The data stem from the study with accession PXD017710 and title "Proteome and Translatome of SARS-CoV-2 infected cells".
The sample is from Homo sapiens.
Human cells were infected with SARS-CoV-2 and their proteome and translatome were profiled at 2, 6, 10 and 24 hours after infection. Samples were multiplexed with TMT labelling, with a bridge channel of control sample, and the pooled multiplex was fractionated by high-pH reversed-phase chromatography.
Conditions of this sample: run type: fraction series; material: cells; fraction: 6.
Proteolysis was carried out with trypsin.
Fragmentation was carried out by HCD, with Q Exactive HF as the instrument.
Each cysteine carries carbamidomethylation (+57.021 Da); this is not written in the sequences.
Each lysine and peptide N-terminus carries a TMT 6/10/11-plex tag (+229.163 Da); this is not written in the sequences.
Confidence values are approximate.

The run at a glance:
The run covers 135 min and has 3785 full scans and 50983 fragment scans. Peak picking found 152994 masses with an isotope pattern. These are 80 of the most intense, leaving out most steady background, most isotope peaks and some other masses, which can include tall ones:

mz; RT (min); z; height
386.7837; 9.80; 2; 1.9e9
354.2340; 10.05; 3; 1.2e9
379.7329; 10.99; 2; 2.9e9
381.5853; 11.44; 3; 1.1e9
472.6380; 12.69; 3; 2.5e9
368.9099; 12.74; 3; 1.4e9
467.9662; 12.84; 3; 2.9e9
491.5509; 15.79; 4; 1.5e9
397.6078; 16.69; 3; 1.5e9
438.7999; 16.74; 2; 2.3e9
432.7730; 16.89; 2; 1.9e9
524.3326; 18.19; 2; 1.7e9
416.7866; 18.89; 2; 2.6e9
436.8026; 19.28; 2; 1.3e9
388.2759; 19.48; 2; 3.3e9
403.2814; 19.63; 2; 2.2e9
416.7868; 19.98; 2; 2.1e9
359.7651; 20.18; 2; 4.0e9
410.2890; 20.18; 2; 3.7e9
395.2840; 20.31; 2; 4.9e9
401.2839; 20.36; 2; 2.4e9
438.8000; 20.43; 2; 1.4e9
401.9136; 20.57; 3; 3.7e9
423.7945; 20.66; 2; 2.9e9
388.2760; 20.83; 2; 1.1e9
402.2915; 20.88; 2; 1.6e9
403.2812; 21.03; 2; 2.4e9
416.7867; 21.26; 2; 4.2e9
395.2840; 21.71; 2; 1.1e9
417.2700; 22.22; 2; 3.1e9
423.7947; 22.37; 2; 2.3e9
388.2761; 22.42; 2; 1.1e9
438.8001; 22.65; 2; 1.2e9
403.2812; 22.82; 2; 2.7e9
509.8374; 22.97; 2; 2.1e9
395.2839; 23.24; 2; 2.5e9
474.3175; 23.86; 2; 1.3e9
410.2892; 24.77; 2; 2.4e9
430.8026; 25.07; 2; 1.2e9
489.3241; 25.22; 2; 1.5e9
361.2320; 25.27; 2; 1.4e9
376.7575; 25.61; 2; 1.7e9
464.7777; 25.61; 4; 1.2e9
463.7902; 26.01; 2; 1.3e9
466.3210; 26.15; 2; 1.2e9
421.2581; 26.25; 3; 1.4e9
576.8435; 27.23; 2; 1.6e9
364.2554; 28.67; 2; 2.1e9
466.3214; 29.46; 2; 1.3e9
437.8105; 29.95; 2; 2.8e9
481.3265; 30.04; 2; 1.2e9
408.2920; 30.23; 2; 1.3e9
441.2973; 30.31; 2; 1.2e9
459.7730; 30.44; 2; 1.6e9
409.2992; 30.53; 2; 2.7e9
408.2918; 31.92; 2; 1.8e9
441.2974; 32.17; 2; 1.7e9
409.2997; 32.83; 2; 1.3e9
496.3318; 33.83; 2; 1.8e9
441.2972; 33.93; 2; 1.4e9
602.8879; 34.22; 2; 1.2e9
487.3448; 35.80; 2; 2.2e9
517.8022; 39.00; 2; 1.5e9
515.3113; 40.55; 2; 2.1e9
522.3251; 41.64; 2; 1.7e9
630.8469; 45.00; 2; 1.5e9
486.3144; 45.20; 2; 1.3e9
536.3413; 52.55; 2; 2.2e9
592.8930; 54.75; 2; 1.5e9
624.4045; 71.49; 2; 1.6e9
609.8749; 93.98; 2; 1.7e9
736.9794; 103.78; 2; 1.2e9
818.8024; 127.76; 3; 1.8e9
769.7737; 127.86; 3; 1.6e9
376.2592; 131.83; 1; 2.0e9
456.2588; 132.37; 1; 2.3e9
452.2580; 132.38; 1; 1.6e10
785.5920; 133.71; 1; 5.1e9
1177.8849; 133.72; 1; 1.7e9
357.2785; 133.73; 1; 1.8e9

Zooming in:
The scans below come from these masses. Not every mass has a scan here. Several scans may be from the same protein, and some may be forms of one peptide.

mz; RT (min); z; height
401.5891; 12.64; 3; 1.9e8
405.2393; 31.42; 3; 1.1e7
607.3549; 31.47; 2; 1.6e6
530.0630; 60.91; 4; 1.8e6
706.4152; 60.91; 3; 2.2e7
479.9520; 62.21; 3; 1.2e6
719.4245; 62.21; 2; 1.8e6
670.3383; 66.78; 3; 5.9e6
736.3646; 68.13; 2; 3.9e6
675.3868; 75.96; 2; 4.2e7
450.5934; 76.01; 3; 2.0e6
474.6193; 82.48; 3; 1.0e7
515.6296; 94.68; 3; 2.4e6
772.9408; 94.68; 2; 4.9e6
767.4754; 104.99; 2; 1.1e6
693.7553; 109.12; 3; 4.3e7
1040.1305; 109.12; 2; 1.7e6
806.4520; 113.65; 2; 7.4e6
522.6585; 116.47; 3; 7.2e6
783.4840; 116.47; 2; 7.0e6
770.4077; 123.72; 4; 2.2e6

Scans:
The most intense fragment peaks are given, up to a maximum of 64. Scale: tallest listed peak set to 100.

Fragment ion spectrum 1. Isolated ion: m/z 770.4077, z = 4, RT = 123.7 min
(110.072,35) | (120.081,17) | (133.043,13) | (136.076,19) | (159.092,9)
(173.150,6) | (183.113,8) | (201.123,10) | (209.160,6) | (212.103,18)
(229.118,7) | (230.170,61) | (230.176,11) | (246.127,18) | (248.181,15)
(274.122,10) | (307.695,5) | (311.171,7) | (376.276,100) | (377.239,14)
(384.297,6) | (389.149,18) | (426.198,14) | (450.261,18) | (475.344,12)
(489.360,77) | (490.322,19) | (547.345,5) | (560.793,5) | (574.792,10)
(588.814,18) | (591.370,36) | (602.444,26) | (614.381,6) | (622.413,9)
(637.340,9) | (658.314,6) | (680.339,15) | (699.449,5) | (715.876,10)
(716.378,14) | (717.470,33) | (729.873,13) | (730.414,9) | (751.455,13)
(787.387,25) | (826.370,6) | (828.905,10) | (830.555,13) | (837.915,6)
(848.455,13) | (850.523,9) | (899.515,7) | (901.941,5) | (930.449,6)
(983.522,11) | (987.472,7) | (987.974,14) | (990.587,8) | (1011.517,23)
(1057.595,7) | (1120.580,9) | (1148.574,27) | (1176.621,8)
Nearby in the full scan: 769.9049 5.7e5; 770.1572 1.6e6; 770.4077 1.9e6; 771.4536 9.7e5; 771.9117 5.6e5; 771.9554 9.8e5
Best candidate: FLTPCYHPNVDTQGNICLDILK isolated at M+2, 0.99
From: Ubiquitin-conjugating enzyme E2 C (UBE2C, O00762)
Assignments:
  110.072 imm H
  120.081 imm F
  133.043 imm C(cam)
  136.076 imm Y
  201.123 internal LD-CO
  212.103 internal PN
  229.118 internal LD
  230.170 intact tag
  246.127 internal IC-CO
  274.122 internal IC
  311.171 internal PNV
  376.276 y1
  377.239 b1
  389.149 internal CLD
  426.198 internal PNVD
  489.360 y2
  490.322 b2
  574.792 b7^2
  591.370 b3
  602.444 y3
  680.339 b9^2
  717.470 y4
  729.873 b10^2
  787.387 b11^2
  828.905 b12-H2O^2
  830.555 y5
  837.915 b12^2
  848.455 b5
  901.941 b13^2
  930.449 b14^2
  983.522 a6
  987.472 b15^2
  987.974 b15^2 isotope
  990.587 y6
  1011.517 b6
  1120.580 a7
  1148.574 b7

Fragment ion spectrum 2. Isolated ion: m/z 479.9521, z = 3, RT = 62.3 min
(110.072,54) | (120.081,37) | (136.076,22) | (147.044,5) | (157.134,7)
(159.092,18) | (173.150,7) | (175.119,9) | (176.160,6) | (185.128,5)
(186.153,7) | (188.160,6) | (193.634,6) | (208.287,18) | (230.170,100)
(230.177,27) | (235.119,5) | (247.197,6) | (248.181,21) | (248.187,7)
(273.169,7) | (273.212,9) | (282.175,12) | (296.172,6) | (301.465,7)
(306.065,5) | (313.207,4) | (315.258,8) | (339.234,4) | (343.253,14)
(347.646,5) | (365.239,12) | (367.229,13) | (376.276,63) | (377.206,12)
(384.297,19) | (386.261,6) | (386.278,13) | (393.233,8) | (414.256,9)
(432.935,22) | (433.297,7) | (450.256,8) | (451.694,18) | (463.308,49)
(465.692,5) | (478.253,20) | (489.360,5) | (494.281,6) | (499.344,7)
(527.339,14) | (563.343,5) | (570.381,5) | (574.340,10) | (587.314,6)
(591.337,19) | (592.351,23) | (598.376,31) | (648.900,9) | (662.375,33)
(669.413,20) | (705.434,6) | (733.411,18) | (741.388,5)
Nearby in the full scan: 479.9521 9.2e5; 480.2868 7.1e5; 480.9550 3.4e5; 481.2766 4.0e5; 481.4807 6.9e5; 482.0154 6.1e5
Best candidate: M(+15.99)TIAALESK, 0.99
From: Myosin-14 (MYH14, Q7Z406)
Assignments:
  230.170 intact tag
  376.276 y1
  377.206 b1
  414.256 b2-CH4SO
  450.256 a2
  463.308 y2
  478.253 b2
  527.339 b3-CH4SO
  563.343 a3
  574.340 y3-H2O
  591.337 b3
  592.351 y3
  598.376 b4-CH4SO
  662.375 b4
  669.413 b5-CH4SO
  705.434 y4
  733.411 b5

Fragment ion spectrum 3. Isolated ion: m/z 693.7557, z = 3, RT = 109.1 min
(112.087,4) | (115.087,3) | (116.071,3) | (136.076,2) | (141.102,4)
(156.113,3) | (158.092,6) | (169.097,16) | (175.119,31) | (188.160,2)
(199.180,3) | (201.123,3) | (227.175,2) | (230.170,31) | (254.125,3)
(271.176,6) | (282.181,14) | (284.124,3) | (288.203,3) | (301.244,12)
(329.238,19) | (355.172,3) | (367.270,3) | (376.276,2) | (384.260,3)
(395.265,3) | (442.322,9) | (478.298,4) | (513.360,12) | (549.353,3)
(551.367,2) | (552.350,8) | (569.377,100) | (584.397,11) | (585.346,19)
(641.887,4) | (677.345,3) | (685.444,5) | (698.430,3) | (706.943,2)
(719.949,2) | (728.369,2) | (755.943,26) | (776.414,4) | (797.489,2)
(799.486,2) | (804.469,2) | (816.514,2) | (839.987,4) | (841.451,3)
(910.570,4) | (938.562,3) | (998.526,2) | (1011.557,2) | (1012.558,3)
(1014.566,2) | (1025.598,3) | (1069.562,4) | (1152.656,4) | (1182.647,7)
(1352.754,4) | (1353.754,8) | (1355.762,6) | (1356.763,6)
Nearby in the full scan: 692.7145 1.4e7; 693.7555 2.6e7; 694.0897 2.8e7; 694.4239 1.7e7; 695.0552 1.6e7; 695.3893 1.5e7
Best candidate: VIAATNRVDILDPALLR, 0.99
From: 26S proteasome regulatory subunit 6A (PSMC3, P17980)
Assignments:
  112.087 imm R-NH3
  141.102 internal PA-CO
  158.092 y1-NH3
  169.097 internal PA
  175.119 y1
  199.180 internal IL-CO
  227.175 internal IL
  230.170 intact tag
  271.176 y2-NH3
  282.181 internal PAL
  284.124 internal DPA
  288.203 y2
  301.244 a1
  329.238 b1
  384.260 y3-NH3
  395.265 internal PALL
  442.322 b2
  478.298 b7^2
  513.360 b3
  552.350 y5-NH3
  569.377 y5
  584.397 b4
  585.346 b9^2
  641.887 b10^2
  685.444 b5
  698.430 b11^2
  755.943 b12^2
  797.489 y7
  799.486 b6
  804.469 b13^2
  839.987 b14^2
  910.570 y8
  938.562 b7-NH3
  1025.598 y9
  1152.656 b9-NH3

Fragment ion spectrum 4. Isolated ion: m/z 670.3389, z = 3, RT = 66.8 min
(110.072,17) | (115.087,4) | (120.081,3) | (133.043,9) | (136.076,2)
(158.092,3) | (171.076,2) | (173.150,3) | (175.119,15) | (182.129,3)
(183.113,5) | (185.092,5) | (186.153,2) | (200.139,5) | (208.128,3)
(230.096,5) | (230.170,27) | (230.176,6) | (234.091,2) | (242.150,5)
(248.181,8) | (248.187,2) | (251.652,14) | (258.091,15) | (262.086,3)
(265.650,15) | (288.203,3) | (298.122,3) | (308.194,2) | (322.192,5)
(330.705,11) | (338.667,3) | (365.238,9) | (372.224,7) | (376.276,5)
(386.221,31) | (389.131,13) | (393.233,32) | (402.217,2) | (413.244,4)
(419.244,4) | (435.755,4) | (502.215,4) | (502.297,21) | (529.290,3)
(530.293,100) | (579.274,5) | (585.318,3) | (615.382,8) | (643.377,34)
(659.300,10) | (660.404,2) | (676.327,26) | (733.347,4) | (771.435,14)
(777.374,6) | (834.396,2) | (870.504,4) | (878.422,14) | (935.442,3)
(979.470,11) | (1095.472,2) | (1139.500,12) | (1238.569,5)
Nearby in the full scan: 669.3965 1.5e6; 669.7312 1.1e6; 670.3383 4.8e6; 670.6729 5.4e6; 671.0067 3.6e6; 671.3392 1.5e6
Best candidate: YHIQVCTTTPCMLR, 0.99
From: NADH dehydrogenase [ubiquinone] flavoprotein 2, mitochondrial (NDUFV2, P19404)
Assignments:
  110.072 imm H
  133.043 imm C(cam)
  136.076 imm Y
  158.092 y1-NH3
  175.119 y1
  230.096 internal PC-CO
  230.170 intact tag
  234.091 internal CT-CO
  242.150 internal IQ
  258.091 internal PC
  262.086 internal CT
  265.650 b2^2
  288.203 y2
  322.192 b3^2
  338.667 y5^2
  365.238 a1
  386.221 b4^2
  389.131 internal PCM
  393.233 b1
  402.217 y3-NH3
  419.244 y3
  435.755 b5^2
  502.215 internal PCML
  502.297 a2
  530.293 b2
  579.274 y4
  615.382 a3
  643.377 b3
  659.300 y5-NH3
  676.327 y5
  771.435 b4
  777.374 y6
  870.504 b5
  878.422 y7
  979.470 y8
  1139.500 y9
  1238.569 y10

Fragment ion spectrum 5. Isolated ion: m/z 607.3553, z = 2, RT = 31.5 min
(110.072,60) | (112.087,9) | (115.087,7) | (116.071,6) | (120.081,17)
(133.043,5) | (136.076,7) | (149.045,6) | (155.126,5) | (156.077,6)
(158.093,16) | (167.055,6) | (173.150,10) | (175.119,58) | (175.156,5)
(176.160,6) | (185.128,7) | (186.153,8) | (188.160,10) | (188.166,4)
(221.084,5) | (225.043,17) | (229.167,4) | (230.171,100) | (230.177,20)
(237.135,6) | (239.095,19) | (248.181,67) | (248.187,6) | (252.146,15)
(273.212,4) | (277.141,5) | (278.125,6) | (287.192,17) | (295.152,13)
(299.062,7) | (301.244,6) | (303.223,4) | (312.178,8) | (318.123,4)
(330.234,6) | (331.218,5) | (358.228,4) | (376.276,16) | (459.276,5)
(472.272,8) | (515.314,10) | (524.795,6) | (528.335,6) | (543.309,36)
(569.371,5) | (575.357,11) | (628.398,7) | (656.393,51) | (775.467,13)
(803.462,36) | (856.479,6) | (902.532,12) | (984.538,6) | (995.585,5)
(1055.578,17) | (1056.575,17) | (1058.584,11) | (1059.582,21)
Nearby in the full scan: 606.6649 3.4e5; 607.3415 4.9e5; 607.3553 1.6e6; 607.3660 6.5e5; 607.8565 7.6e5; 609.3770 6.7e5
Best candidate: GAGGALFVHR, 0.99
From: NADH dehydrogenase [ubiquinone] flavoprotein 2, mitochondrial (NDUFV2, P19404)
Assignments:
  110.072 imm H
  112.087 imm R-NH3
  120.081 imm F
  158.093 y1-NH3
  175.119 y1
  230.171 intact tag
  287.192 b1
  295.152 y2-NH3
  312.178 y2
  330.234 a2
  358.228 b2
  472.272 b4
  515.314 a5
  543.309 b5
  628.398 a6
  656.393 b6
  775.467 a7
  803.462 b7
  856.479 y8
  902.532 b8

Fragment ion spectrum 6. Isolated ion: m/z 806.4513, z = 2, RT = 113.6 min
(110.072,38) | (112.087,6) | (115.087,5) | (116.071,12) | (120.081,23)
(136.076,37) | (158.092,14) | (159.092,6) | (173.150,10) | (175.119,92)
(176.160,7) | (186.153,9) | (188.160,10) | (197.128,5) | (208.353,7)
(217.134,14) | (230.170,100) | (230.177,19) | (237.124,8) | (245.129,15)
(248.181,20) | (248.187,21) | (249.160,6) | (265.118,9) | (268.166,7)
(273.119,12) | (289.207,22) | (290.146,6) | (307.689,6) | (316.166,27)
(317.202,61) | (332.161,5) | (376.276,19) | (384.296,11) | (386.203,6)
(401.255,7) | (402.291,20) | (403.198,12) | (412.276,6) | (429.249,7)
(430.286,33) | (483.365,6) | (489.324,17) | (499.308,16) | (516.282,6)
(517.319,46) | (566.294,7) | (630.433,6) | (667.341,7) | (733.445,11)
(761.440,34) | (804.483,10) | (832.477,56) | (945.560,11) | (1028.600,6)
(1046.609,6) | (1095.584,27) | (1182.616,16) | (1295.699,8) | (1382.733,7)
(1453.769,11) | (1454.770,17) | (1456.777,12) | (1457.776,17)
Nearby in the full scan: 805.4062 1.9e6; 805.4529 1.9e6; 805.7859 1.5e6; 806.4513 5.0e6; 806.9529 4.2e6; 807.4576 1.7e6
Best candidate: SLSPFAITYLDR, 0.99
From: Transmembrane protein 214 (TMEM214, Q6NUQ4)
Assignments:
  112.087 imm R-NH3
  120.081 imm F
  136.076 imm Y
  158.092 y1-NH3
  175.119 y1
  217.134 internal PF-CO
  230.170 intact tag
  237.124 internal TY-CO
  245.129 internal PF
  265.118 internal TY
  273.119 y2-NH3
  289.207 a1
  290.146 y2
  316.166 internal PFA
  317.202 b1
  332.161 internal SPF
  386.203 y3-NH3
  402.291 a2
  403.198 internal SPFA
  412.276 b2-H2O
  429.249 internal PFAI
  430.286 b2
  489.324 a3
  499.308 b3-H2O
  517.319 b3
  566.294 y4
  667.341 y5
  733.445 a5
  761.440 b5
  804.483 a6
  832.477 b6
  945.560 b7
  1028.600 b8-H2O
  1046.609 b8
  1095.584 y9
  1182.616 y10
  1295.699 y11

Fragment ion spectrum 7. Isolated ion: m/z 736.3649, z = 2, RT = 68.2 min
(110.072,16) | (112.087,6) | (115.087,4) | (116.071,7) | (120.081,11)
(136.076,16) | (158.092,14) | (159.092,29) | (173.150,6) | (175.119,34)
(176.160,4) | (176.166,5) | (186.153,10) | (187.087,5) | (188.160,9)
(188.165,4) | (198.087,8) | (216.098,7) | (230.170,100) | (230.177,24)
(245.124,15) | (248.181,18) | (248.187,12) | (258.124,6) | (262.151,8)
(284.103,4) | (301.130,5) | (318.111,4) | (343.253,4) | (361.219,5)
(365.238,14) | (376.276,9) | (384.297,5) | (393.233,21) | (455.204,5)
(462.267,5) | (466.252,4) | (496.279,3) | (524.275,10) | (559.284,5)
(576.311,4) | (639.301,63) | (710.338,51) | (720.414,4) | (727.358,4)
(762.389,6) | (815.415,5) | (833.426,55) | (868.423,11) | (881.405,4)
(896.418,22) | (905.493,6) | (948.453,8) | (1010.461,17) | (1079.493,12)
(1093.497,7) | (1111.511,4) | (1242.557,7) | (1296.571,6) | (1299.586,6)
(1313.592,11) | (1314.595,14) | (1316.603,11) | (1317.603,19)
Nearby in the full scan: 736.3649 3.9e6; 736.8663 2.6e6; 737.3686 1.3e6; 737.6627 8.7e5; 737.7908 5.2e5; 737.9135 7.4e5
Best candidate: YMDAWNTVSR, 0.99
From: Mitochondrial import inner membrane translocase subunit Tim13 (TIMM13, Q9Y5L4)
Assignments:
  112.087 imm R-NH3
  136.076 imm Y
  158.092 y1-NH3
  159.092 imm W
  175.119 y1
  198.087 internal NT-H2O
  216.098 internal NT
  230.170 intact tag
  245.124 y2-NH3
  258.124 internal AW
  262.151 y2
  301.130 internal WN
  318.111 internal MDA
  361.219 y3
  365.238 a1
  393.233 b1
  462.267 y4
  496.279 a2
  524.275 b2
  559.284 y5-NH3
  576.311 y5
  639.301 b3
  710.338 b4
  727.358 precursor-H2O^2
  762.389 y6
  815.415 y7-H2O
  833.426 y7
  868.423 a5
  896.418 b5
  948.453 y8
  1010.461 b6
  1079.493 y9
  1093.497 b7-H2O
  1111.511 b7

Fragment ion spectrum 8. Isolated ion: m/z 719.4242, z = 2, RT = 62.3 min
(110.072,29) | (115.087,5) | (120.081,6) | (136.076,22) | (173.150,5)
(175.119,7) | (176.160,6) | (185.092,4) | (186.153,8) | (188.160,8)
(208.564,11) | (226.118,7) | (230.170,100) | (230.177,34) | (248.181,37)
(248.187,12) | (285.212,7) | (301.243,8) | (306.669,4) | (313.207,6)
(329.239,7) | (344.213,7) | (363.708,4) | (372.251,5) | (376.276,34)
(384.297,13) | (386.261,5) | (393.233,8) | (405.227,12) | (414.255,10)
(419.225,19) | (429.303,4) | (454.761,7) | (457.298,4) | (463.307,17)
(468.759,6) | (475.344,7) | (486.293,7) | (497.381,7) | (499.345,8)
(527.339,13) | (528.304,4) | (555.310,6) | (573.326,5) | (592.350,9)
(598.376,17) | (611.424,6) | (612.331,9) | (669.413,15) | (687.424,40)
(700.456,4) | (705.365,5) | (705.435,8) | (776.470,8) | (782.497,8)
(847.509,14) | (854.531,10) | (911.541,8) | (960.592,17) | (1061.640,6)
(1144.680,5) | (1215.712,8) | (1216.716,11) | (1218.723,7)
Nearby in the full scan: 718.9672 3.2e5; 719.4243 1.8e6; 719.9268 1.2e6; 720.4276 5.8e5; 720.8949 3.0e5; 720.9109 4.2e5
Same neutral mass as scan 2, in a different charge state and at about the same time. Shared peaks include scan 2's y1, y2, y3 and y4.
Best candidate: M(+15.99)TIAALESK, 0.99
From: Myosin-14 (MYH14, Q7Z406)
Assignments:
  230.170 intact tag
  344.213 y4-H2O^2
  376.276 y1
  414.255 b2-CH4SO
  463.307 y2
  527.339 b3-CH4SO
  573.326 b3-H2O
  592.350 y3
  598.376 b4-CH4SO
  669.413 b5-CH4SO
  687.424 y4-H2O
  705.435 y4
  776.470 y5
  782.497 b6-CH4SO
  847.509 y6
  911.541 b7-CH4SO
  960.592 y7
  1061.640 y8

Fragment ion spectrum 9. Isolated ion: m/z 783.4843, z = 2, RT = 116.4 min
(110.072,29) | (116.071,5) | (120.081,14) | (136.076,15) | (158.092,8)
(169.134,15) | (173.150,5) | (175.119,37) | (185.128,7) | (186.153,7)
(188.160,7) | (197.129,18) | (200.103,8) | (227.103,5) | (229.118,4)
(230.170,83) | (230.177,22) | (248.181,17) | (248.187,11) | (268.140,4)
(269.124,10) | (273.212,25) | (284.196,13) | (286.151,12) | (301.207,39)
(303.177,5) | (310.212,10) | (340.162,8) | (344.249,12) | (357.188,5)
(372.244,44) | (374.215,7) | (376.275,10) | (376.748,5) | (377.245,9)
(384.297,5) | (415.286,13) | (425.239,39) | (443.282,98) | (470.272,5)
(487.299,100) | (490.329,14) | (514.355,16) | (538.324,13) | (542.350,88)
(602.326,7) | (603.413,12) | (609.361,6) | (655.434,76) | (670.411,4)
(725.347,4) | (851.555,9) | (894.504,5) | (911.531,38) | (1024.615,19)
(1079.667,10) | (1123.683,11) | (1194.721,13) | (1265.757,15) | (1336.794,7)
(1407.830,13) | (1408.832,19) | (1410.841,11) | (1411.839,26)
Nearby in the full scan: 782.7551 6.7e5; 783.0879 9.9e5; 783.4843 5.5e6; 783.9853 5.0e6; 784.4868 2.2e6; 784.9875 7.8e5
Best candidate: AAAVLPVLDLAQR, 0.99
From: NADH dehydrogenase [ubiquinone] flavoprotein 2, mitochondrial (NDUFV2, P19404)
Assignments:
  158.092 y1-NH3
  169.134 internal PV-CO
  175.119 y1
  185.128 internal LA
  197.129 internal PV
  200.103 internal AQ
  229.118 internal LD
  230.170 intact tag
  273.212 a1
  284.196 internal AVL
  286.151 y2-NH3
  301.207 b1
  303.177 y2
  310.212 internal VLP
  344.249 a2
  357.188 y3-NH3
  372.244 b2
  374.215 y3
  415.286 a3
  425.239 internal PVLD
  443.282 b3
  470.272 y4-NH3
  487.299 y4
  514.355 a4
  538.324 internal PVLDL
  542.350 b4
  602.326 y5
  609.361 internal PVLDLA
  655.434 b5
  851.555 b7
  894.504 y8-NH3
  911.531 y8
  1024.615 y9
  1079.667 b9
  1123.683 y10
  1194.721 y11
  1265.757 y12

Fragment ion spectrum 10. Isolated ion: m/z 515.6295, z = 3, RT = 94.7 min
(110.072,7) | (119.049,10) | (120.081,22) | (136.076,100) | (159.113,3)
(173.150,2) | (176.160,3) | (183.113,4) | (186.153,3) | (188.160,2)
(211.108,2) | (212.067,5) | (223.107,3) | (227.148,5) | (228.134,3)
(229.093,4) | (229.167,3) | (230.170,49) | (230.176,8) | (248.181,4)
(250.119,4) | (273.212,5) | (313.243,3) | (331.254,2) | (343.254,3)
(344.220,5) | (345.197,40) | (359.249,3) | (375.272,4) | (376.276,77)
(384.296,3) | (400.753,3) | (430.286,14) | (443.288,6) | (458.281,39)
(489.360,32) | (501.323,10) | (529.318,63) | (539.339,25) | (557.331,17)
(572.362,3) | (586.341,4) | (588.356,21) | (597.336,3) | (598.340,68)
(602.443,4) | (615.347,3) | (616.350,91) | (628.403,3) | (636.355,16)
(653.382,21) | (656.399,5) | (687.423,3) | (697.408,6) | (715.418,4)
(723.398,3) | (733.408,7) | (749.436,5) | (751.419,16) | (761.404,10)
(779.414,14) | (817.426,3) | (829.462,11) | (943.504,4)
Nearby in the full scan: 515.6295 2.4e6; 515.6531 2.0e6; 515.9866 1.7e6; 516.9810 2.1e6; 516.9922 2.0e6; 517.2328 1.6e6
Best candidate: DLASYLNYK, 0.99
From: Transmembrane protein 214 (TMEM214, Q6NUQ4)
Assignments:
  136.076 imm Y
  228.134 internal LN
  230.170 intact tag
  345.197 b1
  359.249 y1-NH3
  376.276 y1
  430.286 a2
  458.281 b2
  501.323 a3
  529.318 b3
  539.339 y2
  588.356 a4
  598.340 b4-H2O
  616.350 b4
  636.355 y3-NH3
  653.382 y3
  749.436 y4-NH3
  751.419 a5
  761.404 b5-H2O
  779.414 b5

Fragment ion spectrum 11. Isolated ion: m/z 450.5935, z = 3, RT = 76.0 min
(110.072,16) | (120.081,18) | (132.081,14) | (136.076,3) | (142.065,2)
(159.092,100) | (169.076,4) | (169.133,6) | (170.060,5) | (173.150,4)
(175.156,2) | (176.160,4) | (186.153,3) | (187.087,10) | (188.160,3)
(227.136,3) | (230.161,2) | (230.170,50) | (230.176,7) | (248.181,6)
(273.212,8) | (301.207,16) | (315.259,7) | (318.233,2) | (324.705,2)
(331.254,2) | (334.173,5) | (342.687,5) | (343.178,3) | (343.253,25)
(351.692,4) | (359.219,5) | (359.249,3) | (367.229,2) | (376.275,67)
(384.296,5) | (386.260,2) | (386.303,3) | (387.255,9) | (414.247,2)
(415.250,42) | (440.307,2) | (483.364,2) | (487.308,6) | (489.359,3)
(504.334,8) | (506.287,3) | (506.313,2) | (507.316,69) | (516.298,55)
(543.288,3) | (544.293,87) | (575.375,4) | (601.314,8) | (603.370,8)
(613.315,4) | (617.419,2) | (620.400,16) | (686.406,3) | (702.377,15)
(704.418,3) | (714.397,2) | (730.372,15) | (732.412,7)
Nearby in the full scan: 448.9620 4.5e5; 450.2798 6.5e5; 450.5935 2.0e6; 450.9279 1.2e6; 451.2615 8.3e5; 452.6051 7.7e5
Best candidate: ANEWLMK, 0.99
From: Myosin-14 (MYH14, Q7Z406)
Assignments:
  159.092 imm W
  230.170 intact tag
  273.212 a1
  301.207 b1
  359.249 y1-NH3
  376.275 y1
  387.255 a2
  415.250 b2
  507.316 y2
  516.298 a3
  544.293 b3
  603.370 y3-NH3
  620.400 y3
  702.377 a4
  730.372 b4

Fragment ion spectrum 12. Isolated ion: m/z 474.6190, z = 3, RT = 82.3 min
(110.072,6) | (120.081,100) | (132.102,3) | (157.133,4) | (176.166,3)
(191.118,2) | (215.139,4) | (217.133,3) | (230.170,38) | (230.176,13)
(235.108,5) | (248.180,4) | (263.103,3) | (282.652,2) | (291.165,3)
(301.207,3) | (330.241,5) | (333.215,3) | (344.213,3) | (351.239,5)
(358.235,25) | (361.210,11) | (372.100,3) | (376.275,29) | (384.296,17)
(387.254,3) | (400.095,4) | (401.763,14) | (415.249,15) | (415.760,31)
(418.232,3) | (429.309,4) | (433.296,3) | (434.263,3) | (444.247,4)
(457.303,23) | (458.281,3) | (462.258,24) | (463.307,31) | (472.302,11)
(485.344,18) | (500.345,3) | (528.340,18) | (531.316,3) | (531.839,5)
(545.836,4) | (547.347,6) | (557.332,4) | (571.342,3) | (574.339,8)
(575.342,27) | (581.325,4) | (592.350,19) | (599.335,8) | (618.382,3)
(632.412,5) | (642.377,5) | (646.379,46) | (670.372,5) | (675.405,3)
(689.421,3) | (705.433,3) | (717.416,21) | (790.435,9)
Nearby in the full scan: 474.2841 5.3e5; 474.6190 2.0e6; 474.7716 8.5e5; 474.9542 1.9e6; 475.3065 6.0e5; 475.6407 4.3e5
Compared with scan 8, this peptide measures about 16.00 Da lighter. Recurring here: scan 8's y1, y2, y3 and y4.
Best candidate: MTIAALESK, 0.99
From: Myosin-14 (MYH14, Q7Z406)
Assignments:
  230.170 intact tag
  333.215 a1
  344.213 y4-H2O^2
  361.210 b1
  376.275 y1
  415.249 y6-H2O^2
  434.263 a2
  444.247 b2-H2O
  462.258 b2
  463.307 y2
  547.347 a3
  557.332 b3-H2O
  574.339 y3-H2O
  575.342 b3
  592.350 y3
  618.382 a4
  646.379 b4
  689.421 a5
  705.433 y4
  717.416 b5

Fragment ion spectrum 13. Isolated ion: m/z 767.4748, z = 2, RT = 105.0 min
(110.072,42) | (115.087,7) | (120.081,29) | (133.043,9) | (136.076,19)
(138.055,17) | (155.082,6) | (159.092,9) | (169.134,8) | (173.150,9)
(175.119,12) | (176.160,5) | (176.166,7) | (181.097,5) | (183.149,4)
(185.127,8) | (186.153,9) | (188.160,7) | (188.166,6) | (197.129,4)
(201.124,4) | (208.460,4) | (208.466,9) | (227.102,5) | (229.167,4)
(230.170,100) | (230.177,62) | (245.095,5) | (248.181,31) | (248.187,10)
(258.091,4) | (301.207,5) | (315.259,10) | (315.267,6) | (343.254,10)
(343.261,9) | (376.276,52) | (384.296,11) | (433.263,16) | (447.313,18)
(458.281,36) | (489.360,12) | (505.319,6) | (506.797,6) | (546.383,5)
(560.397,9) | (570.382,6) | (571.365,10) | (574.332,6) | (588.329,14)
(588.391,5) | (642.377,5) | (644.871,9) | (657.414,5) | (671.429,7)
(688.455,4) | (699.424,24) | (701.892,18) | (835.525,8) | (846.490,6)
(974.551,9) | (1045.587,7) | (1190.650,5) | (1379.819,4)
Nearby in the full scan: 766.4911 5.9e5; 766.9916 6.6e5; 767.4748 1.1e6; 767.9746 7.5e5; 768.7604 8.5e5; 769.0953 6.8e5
Best candidate: LDLQFQAIK, 0.99
From: Transformation/transcription domain-associated protein (TRRAP, Q9Y4A5)
Assignments:
  120.081 imm F
  230.170 intact tag
  315.259 a1
  343.254 b1
  376.276 y1
  458.281 b2
  489.360 y2
  560.397 y3
  571.365 b3
  671.429 y4-NH3
  688.455 y4
  699.424 b4
  835.525 y5
  846.490 b5
  974.551 b6
  1045.587 b7

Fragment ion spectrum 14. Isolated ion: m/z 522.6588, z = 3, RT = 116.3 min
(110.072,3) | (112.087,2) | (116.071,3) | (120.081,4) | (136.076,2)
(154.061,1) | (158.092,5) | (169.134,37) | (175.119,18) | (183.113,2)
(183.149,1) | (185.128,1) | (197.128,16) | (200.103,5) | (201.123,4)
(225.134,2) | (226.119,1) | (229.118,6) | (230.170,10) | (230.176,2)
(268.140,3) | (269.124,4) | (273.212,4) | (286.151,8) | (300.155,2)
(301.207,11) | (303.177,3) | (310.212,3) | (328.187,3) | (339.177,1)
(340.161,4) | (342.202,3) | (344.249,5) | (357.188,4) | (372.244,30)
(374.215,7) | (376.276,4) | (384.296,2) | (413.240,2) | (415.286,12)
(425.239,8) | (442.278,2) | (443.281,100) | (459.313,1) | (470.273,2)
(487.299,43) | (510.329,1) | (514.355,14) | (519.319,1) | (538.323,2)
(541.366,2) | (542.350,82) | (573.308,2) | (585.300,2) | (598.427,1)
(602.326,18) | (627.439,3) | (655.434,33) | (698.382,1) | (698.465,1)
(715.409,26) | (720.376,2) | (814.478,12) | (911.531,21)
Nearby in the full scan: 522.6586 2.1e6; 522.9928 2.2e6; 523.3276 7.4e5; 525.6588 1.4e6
The same neutral mass as scan 9, at another charge and at about the same time. Shared peaks include scan 9's b4, b5, y1, y2, y3, y4, y5 and y8.
Best candidate: AAAVLPVLDLAQR, 0.99
From: NADH dehydrogenase [ubiquinone] flavoprotein 2, mitochondrial (NDUFV2, P19404)
Assignments:
  112.087 imm R-NH3
  158.092 y1-NH3
  169.134 internal PV-CO
  175.119 y1
  185.128 internal LA
  197.128 internal PV
  200.103 internal AQ
  201.123 internal LD-CO
  229.118 internal LD
  230.170 intact tag
  273.212 a1
  286.151 y2-NH3
  300.155 internal DLA
  301.207 b1
  303.177 y2
  310.212 internal VLP
  328.187 internal VLD
  342.202 internal LDL
  344.249 a2
  357.188 y3-NH3
  372.244 b2
  374.215 y3
  413.240 internal LDLA
  415.286 a3
  425.239 internal PVLD
  443.281 b3
  470.273 y4-NH3
  487.299 y4
  514.355 a4
  538.323 internal PVLDL
  542.350 b4
  585.300 y5-NH3
  602.326 y5
  627.439 a5
  655.434 b5
  698.382 y6-NH3
  715.409 y6
  814.478 y7
  911.531 y8

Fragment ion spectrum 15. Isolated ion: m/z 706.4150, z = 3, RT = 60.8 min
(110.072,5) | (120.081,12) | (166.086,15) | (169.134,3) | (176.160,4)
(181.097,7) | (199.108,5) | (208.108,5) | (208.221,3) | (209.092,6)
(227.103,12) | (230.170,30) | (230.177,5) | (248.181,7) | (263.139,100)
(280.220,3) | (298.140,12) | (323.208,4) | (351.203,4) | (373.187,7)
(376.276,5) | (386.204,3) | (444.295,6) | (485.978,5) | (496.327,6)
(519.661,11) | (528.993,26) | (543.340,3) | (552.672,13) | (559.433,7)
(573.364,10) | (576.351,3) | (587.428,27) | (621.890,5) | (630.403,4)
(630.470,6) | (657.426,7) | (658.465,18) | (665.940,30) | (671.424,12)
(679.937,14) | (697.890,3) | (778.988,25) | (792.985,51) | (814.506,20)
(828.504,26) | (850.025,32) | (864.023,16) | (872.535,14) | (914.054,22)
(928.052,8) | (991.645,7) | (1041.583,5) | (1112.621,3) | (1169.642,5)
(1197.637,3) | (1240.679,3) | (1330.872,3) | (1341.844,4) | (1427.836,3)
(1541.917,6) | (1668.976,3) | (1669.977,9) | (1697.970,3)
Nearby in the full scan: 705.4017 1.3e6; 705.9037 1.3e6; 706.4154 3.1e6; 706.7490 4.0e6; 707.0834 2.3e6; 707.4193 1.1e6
Best candidate: KAPPRPGPVPEAAQPF, 0.99
From: Myosin-14 (MYH14, Q7Z406)
Assignments:
  120.081 imm F
  166.086 y1
  199.108 internal PE-CO
  209.092 internal PE-H2O
  227.103 internal PE
  230.170 intact tag
  263.139 y2
  298.140 internal PEA
  351.203 internal PGPV
  373.187 y3-H2O
  496.327 b5-NH3^2
  559.433 a1
  573.364 b7-NH3^2
  587.428 b1
  621.890 b8-NH3^2
  630.403 b8^2
  630.470 a2
  658.465 b2
  671.424 b9-NH3^2
  679.937 b9^2
  792.985 b11^2
  828.504 b12^2
  864.023 b13^2
  928.052 b14^2
  991.645 b5-NH3
  1341.844 b9-NH3

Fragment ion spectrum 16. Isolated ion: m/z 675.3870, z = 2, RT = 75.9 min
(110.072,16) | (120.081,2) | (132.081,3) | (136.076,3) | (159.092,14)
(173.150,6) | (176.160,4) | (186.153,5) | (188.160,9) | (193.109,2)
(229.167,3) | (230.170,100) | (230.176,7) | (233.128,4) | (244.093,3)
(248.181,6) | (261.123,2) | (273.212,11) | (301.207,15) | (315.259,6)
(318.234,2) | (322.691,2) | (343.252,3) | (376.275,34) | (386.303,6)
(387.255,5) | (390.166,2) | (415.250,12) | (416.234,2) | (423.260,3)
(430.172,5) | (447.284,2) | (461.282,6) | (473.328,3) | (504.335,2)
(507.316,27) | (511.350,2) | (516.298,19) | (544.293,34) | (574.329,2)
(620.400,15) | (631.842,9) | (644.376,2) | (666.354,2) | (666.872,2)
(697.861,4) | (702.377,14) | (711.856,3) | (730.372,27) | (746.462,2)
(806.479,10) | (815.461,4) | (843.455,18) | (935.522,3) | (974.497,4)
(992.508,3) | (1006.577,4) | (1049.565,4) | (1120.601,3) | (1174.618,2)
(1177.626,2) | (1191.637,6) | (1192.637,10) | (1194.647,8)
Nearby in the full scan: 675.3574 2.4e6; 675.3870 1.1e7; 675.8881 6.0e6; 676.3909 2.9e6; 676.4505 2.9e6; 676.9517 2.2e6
The same neutral mass as scan 11, at another charge and at about the same time. The peaks in common include scan 11's b1, b2, b3, b4, y1, y2 and y3.
Best candidate: ANEWLMK, 0.99
From: Myosin-14 (MYH14, Q7Z406)
Assignments:
  159.092 imm W
  230.170 intact tag
  244.093 internal NE
  273.212 a1
  301.207 b1
  376.275 y1
  387.255 a2
  415.250 b2
  430.172 internal NEW
  507.316 y2
  516.298 a3
  544.293 b3
  620.400 y3
  666.872 precursor-NH3^2
  702.377 a4
  730.372 b4
  806.479 y4
  815.461 a5
  843.455 b5
  935.522 y5
  974.497 b6
  1049.565 y6

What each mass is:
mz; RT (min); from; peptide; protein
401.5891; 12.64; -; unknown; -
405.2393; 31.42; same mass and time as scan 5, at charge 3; GAGGALFVHR; NDUFV2
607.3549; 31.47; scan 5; GAGGALFVHR; NDUFV2
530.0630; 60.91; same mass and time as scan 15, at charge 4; KAPPRPGPVPEAAQPF; MYH14
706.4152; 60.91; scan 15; KAPPRPGPVPEAAQPF; MYH14
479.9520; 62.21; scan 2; M(+15.99)TIAALESK; MYH14
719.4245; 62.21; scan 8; M(+15.99)TIAALESK; MYH14
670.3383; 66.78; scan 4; YHIQVCTTTPCMLR; NDUFV2
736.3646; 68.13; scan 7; YMDAWNTVSR; TIMM13
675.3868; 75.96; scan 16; ANEWLMK; MYH14
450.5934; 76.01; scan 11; ANEWLMK; MYH14
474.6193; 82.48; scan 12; MTIAALESK; MYH14
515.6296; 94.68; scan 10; DLASYLNYK; TMEM214
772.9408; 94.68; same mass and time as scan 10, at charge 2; DLASYLNYK; TMEM214
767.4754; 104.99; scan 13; LDLQFQAIK; TRRAP
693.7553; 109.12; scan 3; VIAATNRVDILDPALLR; PSMC3
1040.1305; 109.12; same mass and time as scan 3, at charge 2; VIAATNRVDILDPALLR; PSMC3
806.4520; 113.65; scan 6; SLSPFAITYLDR; TMEM214
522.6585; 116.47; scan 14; AAAVLPVLDLAQR; NDUFV2
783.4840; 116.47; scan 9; AAAVLPVLDLAQR; NDUFV2
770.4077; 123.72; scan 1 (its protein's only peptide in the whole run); FLTPCYHPNVDTQGNICLDILK isolated at M+2; UBE2C (rests on one peptide)

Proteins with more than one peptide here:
- Scans 2, 8, 11, 12, 15 and 16: 3 peptides of Myosin-14 (MYH14, Q7Z406). These scans cover residues 12-27, 607-613 and 1831-1839 of its 1995 residues.
- Scans 4, 5, 9 and 14: 3 peptides of NADH dehydrogenase [ubiquinone] flavoprotein 2, mitochondrial (NDUFV2, P19404). These scans cover residues 33-42, 76-88 and 130-143 of its 249 residues.
- Scans 6 and 10: 2 peptides of Transmembrane protein 214 (TMEM214, Q6NUQ4). These scans cover residues 144-152 and 289-300 of its 689 residues.